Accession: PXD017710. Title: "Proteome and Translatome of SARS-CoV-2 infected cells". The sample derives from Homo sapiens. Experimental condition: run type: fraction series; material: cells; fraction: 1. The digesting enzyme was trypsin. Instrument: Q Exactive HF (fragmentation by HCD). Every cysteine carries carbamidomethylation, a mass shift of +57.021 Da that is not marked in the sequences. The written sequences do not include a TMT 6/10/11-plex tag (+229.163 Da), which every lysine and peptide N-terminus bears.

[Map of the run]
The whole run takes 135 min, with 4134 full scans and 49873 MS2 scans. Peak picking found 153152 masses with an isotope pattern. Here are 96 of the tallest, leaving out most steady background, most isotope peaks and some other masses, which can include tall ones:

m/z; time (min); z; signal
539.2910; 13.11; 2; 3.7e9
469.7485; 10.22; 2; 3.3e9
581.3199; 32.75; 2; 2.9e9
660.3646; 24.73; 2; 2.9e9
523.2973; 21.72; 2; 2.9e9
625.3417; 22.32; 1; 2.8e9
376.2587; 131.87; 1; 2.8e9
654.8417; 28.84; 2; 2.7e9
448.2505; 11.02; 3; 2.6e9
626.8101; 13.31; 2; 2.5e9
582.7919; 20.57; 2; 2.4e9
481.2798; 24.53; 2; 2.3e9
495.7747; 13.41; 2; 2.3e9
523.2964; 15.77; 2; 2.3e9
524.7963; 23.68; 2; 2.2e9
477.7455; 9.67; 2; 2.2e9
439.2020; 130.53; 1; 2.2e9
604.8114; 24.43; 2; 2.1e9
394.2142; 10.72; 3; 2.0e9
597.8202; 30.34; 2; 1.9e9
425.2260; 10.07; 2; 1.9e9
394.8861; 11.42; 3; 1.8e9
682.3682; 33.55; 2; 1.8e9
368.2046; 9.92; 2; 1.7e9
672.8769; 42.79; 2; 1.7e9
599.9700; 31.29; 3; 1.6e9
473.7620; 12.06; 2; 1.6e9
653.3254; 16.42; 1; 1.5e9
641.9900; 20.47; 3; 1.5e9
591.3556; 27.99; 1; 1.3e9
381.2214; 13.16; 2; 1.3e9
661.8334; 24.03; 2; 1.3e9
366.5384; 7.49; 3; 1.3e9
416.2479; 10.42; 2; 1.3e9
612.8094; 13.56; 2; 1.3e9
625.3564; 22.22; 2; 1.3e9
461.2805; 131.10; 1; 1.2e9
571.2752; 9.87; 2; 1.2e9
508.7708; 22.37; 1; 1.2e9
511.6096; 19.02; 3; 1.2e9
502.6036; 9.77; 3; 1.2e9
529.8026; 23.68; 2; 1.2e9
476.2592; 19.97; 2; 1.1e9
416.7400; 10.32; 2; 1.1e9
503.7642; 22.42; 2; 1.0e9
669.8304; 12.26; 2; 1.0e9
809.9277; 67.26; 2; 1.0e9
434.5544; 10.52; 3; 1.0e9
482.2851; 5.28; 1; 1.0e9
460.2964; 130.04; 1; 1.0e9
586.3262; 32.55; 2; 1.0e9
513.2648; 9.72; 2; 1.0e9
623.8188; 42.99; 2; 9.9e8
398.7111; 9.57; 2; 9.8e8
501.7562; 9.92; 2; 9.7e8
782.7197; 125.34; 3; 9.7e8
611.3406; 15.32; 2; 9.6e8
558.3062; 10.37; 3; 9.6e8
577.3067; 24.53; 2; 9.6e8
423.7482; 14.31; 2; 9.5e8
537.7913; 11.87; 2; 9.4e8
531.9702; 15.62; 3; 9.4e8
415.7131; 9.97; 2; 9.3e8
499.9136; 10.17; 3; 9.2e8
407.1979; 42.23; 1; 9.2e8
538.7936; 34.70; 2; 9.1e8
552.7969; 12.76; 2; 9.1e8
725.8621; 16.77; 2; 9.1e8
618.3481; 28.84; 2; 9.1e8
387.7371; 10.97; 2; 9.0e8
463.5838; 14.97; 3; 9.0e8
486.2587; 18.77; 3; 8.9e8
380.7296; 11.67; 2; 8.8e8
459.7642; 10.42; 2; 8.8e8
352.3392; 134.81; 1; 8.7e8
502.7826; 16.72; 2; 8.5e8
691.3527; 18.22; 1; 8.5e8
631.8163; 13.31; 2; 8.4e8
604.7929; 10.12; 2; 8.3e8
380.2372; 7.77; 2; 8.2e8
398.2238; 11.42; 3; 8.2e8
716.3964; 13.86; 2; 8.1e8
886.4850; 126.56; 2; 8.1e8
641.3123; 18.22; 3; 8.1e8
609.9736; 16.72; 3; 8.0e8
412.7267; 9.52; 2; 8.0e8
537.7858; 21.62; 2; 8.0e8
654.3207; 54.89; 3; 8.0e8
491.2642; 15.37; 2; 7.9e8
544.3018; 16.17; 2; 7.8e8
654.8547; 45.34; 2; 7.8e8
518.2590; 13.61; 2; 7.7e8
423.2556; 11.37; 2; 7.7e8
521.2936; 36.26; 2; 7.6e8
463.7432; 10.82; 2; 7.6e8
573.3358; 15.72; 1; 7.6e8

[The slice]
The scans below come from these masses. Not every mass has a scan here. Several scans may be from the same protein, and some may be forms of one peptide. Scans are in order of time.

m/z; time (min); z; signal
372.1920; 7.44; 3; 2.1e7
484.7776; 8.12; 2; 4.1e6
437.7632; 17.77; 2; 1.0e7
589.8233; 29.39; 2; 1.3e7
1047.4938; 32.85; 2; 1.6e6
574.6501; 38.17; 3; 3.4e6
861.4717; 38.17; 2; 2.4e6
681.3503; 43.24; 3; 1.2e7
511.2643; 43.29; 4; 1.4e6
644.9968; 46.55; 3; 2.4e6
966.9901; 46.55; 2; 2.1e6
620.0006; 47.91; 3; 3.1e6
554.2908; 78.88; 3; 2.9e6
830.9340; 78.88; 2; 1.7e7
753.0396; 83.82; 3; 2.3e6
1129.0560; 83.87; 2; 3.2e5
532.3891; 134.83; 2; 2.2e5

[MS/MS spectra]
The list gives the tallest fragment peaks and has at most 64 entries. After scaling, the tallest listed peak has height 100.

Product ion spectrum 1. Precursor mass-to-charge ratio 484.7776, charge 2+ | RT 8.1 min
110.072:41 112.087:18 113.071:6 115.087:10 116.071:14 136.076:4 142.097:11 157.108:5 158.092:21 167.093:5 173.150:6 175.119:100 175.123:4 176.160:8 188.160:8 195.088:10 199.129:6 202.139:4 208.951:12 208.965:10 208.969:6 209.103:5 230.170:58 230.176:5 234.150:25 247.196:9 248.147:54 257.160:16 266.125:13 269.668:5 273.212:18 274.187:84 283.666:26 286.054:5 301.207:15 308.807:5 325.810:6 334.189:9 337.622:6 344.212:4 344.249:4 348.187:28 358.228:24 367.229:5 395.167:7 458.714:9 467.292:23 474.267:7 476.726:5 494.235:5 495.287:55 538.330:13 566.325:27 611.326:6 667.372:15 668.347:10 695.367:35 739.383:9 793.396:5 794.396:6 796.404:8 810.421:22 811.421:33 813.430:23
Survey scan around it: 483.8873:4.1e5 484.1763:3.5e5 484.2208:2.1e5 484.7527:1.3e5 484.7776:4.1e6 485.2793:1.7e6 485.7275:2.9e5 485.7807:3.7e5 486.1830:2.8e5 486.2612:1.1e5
Putative IDs:
- AGHAEVR 0.99
Source protein: MMS19 nucleotide excision repair protein homolog (MMS19, Q96T76)
Annotated peaks:
110.07	H immonium
112.09	R-NH3 immonium
157.11	y1-H2O
158.09	y1-NH3
167.09	int. GH-CO
175.12	y1
195.09	int. GH
209.10	int. HA
230.17	tag ion
257.16	y2-NH3
266.13	int. GHA
273.21	a1
274.19	y2
283.67	b4 2+
301.21	b1
348.19	b5 2+
358.23	b2
395.17	int. GHAE
467.29	a3
474.27	y4
495.29	b3
538.33	a4
566.33	b4
611.33	y5
667.37	a5
668.35	y6
695.37	b5

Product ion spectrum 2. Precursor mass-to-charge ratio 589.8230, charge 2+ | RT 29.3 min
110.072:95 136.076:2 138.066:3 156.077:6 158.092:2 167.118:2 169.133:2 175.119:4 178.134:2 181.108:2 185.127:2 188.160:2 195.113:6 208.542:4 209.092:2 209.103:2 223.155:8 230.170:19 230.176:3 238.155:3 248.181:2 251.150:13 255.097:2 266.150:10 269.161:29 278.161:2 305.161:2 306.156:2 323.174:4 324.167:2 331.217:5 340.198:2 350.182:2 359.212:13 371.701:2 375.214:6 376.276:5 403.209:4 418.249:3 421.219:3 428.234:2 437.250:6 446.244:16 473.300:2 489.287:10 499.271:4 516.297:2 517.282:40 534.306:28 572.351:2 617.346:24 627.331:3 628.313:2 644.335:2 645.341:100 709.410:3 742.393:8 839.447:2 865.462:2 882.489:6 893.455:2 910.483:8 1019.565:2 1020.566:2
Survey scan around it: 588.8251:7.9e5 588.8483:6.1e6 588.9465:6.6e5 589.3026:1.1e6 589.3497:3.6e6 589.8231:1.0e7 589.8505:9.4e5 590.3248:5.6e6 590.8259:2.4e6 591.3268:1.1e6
Putative IDs:
- ESAQPPAHL 0.99
Source protein: Copper chaperone for superoxide dismutase (CCS, O14618)
Annotated peaks:
110.07	H immonium
167.12	int. PP-CO
181.11	int. AH-CO
195.11	int. PP
209.10	int. AH
230.17	tag ion
251.15	y2-H2O
266.15	int. PPA
269.16	y2
306.16	int. PAH
323.17	y6-NH3 2+
331.22	a1
340.20	y3
359.21	b1
403.21	int. PPAH
418.25	a2
428.23	b2-H2O
437.25	y4
446.24	b2
489.29	a3
499.27	b3-H2O
517.28	b3
534.31	y5
617.35	a4
627.33	b4-H2O
628.31	b4-NH3
645.34	b4
742.39	b5
839.45	b6
882.49	a7
893.46	b7-NH3
910.48	b7

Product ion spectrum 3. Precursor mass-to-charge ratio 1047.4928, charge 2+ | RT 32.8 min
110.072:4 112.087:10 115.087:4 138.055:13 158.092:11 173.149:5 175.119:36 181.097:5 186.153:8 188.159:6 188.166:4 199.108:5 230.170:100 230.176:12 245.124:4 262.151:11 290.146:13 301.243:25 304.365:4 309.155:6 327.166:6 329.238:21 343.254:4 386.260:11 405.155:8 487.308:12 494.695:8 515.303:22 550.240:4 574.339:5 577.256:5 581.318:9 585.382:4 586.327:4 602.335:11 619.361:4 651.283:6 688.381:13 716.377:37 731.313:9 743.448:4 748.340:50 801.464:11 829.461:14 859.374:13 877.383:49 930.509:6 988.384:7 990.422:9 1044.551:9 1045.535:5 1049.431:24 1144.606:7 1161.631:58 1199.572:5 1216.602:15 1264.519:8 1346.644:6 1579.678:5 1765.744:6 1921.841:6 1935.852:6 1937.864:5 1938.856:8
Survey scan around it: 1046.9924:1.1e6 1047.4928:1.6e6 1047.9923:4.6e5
Putative IDs:
- VGESNLTNGDEPTQCSR selected as M+1 0.98
Source protein: MMS19 nucleotide excision repair protein homolog (MMS19, Q96T76)
Annotated peaks:
112.09	R-NH3 immonium
158.09	y1-NH3
175.12	y1
181.10	int. PT-H2O
199.11	int. PT
230.17	tag ion
245.12	y2-NH3
262.15	y2
301.24	a1
309.16	int. PTQ-H2O
327.17	int. PTQ
329.24	b1
386.26	b2
405.16	y3-NH3
487.31	a3
515.30	b3
550.24	y4
574.34	a4
602.34	b4
651.28	y5
688.38	a5
716.38	b5
731.31	y6-NH3
748.34	y6
801.46	a6
829.46	b6
859.37	y7-H2O
877.38	y7
930.51	b7
1044.55	b8
1049.43	y9
1199.57	b10-NH3
1216.60	b10
1264.52	y11

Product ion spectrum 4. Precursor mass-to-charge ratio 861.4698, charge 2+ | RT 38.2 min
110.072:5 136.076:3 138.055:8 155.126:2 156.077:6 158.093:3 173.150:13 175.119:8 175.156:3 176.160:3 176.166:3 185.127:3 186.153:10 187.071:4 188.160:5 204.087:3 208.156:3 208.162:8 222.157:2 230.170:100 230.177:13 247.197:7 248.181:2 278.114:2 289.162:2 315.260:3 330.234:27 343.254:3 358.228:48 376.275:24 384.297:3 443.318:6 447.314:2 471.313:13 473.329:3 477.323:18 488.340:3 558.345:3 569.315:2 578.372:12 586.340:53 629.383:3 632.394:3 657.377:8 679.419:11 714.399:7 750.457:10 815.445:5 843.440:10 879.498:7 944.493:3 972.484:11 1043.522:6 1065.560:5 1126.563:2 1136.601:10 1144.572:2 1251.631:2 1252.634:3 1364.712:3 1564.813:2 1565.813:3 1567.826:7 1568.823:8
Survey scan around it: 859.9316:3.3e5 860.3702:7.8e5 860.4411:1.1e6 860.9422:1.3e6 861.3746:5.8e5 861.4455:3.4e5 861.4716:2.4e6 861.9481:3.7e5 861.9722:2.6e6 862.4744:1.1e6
Putative IDs:
- QLDAGEEATTTK 0.99
Source protein: Prolyl 4-hydroxylase subunit alpha-2 (P4HA2, O15460)
Annotated peaks:
187.07	int. DA
230.17	tag ion
330.23	a1
358.23	b1
376.28	y1
443.32	a2
471.31	b2
477.32	y2
558.35	a3
569.32	b3-NH3
578.37	y3
586.34	b3
629.38	a4
657.38	b4
679.42	y4
714.40	b5
750.46	y5
815.45	a6
843.44	b6
879.50	y6
944.49	a7
972.48	b7
1043.52	b8
1065.56	y8
1126.56	b9-H2O
1136.60	y9
1144.57	b9
1251.63	y10
1252.63	y10 iso1
1364.71	y11

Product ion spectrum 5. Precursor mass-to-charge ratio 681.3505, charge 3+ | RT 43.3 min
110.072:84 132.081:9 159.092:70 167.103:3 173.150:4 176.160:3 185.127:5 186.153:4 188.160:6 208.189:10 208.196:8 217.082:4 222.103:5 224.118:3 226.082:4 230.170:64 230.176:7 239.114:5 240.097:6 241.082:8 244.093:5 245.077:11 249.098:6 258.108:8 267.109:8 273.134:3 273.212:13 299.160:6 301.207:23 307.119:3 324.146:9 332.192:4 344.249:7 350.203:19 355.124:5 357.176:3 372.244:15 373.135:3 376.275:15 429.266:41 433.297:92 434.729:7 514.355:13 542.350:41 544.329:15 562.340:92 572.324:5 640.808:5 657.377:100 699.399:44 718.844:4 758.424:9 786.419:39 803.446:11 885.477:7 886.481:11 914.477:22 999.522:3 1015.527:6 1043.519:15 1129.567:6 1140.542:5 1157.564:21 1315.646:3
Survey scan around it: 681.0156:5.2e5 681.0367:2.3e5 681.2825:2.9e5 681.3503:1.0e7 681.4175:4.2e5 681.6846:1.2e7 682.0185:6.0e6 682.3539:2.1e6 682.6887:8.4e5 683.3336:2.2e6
Putative IDs:
- AAGIDEQENWHEGK 0.99
Source protein: Cytosol aminopeptidase (LAP3, P28838)
Annotated peaks:
110.07	H immonium
159.09	W immonium
217.08	int. DE-CO
226.08	int. EN-H2O
230.17	tag ion
239.11	int. HE-CO
240.10	int. EQ-H2O
244.09	int. EN
245.08	int. DE
249.10	int. HE-H2O
258.11	int. EQ
267.11	int. HE
273.21	a1
301.21	b1
324.15	int. WH
344.25	a2
350.20	y4 2+
355.12	int. DEQ-H2O
357.18	int. AGID
372.24	b2
373.14	int. DEQ
376.28	y1
429.27	b3
433.30	y2
434.73	y5-NH3 2+
514.36	a4
542.35	b4
544.33	y3-H2O
562.34	y3
657.38	b5
699.40	y4
758.42	a6
786.42	b6
885.48	y5
886.48	a7
914.48	b7
999.52	y6
1015.53	a8
1043.52	b8
1129.57	a9
1140.54	b9-NH3
1157.56	b9

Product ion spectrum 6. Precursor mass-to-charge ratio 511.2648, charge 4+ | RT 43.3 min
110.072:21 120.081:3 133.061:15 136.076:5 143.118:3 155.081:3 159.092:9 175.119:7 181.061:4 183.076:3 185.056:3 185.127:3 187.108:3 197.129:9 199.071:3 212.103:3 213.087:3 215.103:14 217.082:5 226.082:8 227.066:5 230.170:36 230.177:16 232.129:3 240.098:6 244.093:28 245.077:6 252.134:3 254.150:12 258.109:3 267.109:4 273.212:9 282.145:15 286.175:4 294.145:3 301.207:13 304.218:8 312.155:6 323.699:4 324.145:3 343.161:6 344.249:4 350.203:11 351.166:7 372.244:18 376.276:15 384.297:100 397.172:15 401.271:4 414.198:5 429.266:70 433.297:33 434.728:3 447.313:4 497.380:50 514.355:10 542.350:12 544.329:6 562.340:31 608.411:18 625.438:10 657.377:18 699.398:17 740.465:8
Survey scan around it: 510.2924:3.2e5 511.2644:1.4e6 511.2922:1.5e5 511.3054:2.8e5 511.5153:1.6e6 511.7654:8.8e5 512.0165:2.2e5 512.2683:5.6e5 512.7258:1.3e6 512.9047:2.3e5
Same neutral mass as scan 5, in a different charge state and at about the same time. Shared peaks include that scan's b3, b4, b5, y1, y2, y3, y4 and y4 2+.
Putative IDs:
- AAGIDEQENWHEGK 0.99
Source protein: Cytosol aminopeptidase (LAP3, P28838)
Annotated peaks:
110.07	H immonium
159.09	W immonium
230.17	tag ion
273.21	a1
301.21	b1
344.25	a2
350.20	y4 2+
372.24	b2
376.28	y1
401.27	a3
429.27	b3
433.30	y2
434.73	y5-NH3 2+
514.36	a4
542.35	b4
544.33	y3-H2O
562.34	y3
657.38	b5
699.40	y4

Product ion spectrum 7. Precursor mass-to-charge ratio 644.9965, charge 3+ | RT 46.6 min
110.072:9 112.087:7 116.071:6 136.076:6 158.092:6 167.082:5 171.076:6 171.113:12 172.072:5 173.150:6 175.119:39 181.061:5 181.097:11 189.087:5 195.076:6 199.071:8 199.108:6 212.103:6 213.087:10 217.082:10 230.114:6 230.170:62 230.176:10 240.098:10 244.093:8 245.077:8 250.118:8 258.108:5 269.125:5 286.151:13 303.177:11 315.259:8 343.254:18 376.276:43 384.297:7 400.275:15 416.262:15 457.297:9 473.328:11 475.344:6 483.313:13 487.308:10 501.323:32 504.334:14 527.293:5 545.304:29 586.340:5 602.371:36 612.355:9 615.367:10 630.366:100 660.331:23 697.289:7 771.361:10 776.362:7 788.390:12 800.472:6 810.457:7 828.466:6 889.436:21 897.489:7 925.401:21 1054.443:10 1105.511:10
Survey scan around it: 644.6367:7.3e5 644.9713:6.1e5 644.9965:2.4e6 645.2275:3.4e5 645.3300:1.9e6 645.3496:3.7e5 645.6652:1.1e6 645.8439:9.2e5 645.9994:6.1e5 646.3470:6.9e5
Putative IDs:
- LGTEPTSETQDELQR 0.99
Source protein: Nuclear valosin-containing protein-like (NVL, O15381)
Annotated peaks:
112.09	R-NH3 immonium
158.09	y1-NH3
171.08	int. TS-H2O
171.11	int. PT-CO
175.12	y1
181.10	int. PT-H2O
189.09	int. TS
199.07	int. SE-H2O
199.11	int. PT
212.10	int. TQ-H2O
217.08	int. SE
230.11	int. TQ
230.17	tag ion
244.09	int. QD
245.08	int. DE
286.15	y2-NH3
303.18	y2
315.26	a1
343.25	b1
400.28	b2
416.26	y3
473.33	a3
483.31	b3-H2O
501.32	b3
527.29	y4-H2O
545.30	y4
602.37	a4
612.36	b4-H2O
630.37	b4
660.33	y5
771.36	y6-NH3
788.39	y6
800.47	a6
810.46	b6-H2O
828.47	b6
889.44	y7
897.49	b7-H2O
1105.51	y9

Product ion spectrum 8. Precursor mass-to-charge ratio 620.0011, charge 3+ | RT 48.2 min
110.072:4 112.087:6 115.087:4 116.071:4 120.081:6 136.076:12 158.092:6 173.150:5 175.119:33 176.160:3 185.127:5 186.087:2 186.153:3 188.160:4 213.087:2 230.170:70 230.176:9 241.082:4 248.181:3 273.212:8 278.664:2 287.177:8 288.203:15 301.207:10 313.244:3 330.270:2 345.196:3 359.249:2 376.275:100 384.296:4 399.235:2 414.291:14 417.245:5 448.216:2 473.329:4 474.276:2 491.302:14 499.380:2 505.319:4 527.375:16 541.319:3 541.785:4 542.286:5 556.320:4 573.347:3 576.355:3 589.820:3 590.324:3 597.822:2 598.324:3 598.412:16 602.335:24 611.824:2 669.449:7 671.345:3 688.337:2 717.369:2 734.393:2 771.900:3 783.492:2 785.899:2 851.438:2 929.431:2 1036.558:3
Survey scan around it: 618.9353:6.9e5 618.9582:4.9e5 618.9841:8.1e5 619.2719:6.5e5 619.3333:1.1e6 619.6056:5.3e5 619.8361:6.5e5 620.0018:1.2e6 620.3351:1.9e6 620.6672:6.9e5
Putative IDs:
- ALLAANEEEDREIR 0.99
Source protein: Nucleolar MIF4G domain-containing protein 1 (NOM1, Q5C9Z4)
Annotated peaks:
112.09	R-NH3 immonium
158.09	y1-NH3
175.12	y1
230.17	tag ion
273.21	a1
278.66	y4-NH3 2+
287.18	y4 2+
288.20	y2
301.21	b1
399.24	y3-H2O
414.29	b2
417.25	y3
499.38	a3
527.38	b3
556.32	y4-NH3
573.35	y4
598.41	b4
669.45	b5
671.35	y5-NH3
783.49	b6
785.90	b12 2+
929.43	y7-NH3

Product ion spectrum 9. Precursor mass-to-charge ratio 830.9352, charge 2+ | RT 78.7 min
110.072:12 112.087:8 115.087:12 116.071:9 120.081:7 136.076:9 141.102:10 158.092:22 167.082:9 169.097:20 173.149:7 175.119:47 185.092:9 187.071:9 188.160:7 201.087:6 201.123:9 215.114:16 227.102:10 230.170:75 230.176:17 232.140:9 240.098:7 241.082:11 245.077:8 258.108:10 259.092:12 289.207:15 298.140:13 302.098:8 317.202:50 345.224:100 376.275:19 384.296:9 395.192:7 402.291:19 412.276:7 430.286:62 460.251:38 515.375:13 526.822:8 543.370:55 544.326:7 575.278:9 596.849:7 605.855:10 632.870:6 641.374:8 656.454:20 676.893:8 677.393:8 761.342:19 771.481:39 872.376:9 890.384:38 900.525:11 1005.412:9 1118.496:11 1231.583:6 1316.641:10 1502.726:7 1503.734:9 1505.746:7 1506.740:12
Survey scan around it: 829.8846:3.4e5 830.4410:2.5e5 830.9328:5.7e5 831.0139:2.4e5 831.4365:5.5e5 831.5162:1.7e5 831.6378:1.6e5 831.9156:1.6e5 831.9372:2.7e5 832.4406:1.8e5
Putative IDs:
- SLIIDEGEDDLGR 0.99
Source protein: Copper chaperone for superoxide dismutase (CCS, O14618)
Annotated peaks:
112.09	R-NH3 immonium
158.09	y1-NH3
175.12	y1
187.07	int. EG
215.11	y2-NH3
230.17	tag ion
232.14	y2
245.08	int. DE
289.21	a1
302.10	int. DEG
317.20	b1
345.22	y3
402.29	a2
412.28	b2-H2O
430.29	b2
460.25	y4
515.38	a3
543.37	b3
575.28	y5
656.45	b4
761.34	y7
771.48	b5
872.38	y8-H2O
890.38	y8
900.53	b6
1005.41	y9
1118.50	y10
1231.58	y11
1316.64	b10

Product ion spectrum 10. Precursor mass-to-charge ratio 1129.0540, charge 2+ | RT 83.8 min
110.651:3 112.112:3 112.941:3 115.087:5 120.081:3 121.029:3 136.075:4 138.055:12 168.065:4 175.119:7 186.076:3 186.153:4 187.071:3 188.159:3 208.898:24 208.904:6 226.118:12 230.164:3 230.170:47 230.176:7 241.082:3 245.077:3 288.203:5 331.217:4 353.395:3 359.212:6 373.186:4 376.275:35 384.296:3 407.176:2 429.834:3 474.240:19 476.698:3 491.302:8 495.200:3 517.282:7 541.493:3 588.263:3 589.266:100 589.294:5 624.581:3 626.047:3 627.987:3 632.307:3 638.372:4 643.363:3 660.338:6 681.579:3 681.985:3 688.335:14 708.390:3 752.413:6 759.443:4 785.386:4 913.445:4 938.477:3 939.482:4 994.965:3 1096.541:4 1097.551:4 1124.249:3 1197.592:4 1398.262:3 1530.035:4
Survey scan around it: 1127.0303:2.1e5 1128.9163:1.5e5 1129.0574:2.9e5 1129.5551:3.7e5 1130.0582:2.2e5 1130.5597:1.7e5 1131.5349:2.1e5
Putative IDs:
- EDDVPQFTSAGENFDK 0.99
Source protein: Cytosol aminopeptidase (LAP3, P28838)
Annotated peaks:
120.08	F immonium
187.07	int. GE
226.12	int. PQ
230.17	tag ion
331.22	a1
359.21	b1
373.19	int. PQF
376.28	y1
474.24	b2
491.30	y2
589.27	b3
632.31	int. PQFTSA
638.37	y3
660.34	a4
688.34	b4
752.41	y4
785.39	b5
913.45	b6
938.48	y6
1096.54	y8
1097.55	y8 iso1
1197.59	y9

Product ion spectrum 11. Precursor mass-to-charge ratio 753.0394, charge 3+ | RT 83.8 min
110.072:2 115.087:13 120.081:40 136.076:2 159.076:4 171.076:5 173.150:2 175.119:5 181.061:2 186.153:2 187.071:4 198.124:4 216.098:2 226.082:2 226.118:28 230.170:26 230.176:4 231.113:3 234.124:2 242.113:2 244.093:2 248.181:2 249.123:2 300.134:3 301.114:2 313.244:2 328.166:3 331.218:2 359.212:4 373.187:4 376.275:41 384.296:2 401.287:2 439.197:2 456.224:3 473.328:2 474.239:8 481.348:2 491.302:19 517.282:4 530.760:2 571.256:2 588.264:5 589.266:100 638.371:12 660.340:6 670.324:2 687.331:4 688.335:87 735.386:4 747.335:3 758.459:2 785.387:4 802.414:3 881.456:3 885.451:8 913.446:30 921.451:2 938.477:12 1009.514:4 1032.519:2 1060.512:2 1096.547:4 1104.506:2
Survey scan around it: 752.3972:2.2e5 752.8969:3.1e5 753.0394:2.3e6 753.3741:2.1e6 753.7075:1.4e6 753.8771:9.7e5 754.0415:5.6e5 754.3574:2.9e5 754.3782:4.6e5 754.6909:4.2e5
The same neutral mass as scan 10, in a different charge state and at about the same time. Shared peaks include that scan's b4, b5, b6, y1, y2, y3, y6 and y8.
Putative IDs:
- EDDVPQFTSAGENFDK 0.99
Source protein: Cytosol aminopeptidase (LAP3, P28838)
Annotated peaks:
120.08	F immonium
159.08	int. SA
187.07	int. GE
198.12	int. PQ-CO
216.10	int. SAG
226.08	int. EN-H2O
226.12	int. PQ
230.17	tag ion
231.11	int. FT-H2O
244.09	int. EN
249.12	int. FT
301.11	int. GEN
331.22	a1
359.21	b1
373.19	int. PQF
376.28	y1
456.22	b2-H2O
474.24	b2
491.30	y2
571.26	b3-H2O
589.27	b3
638.37	y3
660.34	a4
670.32	b4-H2O
688.34	b4
735.39	y4-NH3
785.39	b5
881.46	y5
885.45	a6
913.45	b6
921.45	y6-NH3
938.48	y6
1009.51	y7
1032.52	a7
1060.51	b7
1096.55	y8

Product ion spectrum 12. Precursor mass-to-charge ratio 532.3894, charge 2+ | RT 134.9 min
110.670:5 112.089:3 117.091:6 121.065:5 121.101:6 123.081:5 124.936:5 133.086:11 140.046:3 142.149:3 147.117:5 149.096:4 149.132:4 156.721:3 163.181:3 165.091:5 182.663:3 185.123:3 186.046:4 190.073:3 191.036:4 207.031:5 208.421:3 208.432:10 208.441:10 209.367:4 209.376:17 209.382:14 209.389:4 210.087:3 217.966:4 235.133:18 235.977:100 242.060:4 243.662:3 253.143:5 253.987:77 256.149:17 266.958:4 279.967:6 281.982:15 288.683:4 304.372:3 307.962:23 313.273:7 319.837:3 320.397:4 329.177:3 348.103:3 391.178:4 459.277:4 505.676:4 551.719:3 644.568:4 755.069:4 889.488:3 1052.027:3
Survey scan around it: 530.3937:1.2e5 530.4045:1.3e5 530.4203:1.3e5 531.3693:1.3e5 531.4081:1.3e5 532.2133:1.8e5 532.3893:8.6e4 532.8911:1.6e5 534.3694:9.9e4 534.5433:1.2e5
Putative IDs: no peptide assigned

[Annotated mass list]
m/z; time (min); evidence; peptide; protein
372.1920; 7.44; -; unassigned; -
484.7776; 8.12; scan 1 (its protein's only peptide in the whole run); AGHAEVR; MMS19 (rests on one peptide)
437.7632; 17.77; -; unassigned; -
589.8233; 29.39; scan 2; ESAQPPAHL; CCS
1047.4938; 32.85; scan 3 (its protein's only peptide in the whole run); VGESNLTNGDEPTQCSR selected as M+1; MMS19 (rests on one peptide)
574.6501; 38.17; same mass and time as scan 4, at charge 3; QLDAGEEATTTK; P4HA2
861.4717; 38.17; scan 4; QLDAGEEATTTK; P4HA2
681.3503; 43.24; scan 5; AAGIDEQENWHEGK; LAP3
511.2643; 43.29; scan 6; AAGIDEQENWHEGK; LAP3
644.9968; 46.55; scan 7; LGTEPTSETQDELQR; NVL
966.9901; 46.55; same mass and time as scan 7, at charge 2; LGTEPTSETQDELQR; NVL
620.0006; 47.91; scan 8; ALLAANEEEDREIR; NOM1
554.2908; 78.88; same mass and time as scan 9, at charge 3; SLIIDEGEDDLGR; CCS
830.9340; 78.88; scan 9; SLIIDEGEDDLGR; CCS
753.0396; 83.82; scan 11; EDDVPQFTSAGENFDK; LAP3
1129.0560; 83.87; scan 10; EDDVPQFTSAGENFDK; LAP3
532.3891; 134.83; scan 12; unassigned; -

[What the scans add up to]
- Scans 1 and 3: 2 peptides of MMS19 nucleotide excision repair protein homolog (MMS19, Q96T76). These scans cover residues 535-551 and 855-861 of its 1030 residues.
- Scans 2 and 9: 2 peptides of Copper chaperone for superoxide dismutase (CCS, O14618). These scans cover residues 197-209 and 266-274 of its 274 residues.
- Scans 5, 6, 10 and 11: 2 peptides of Cytosol aminopeptidase (LAP3, P28838). These scans cover residues 46-61 and 105-118 of its 519 residues.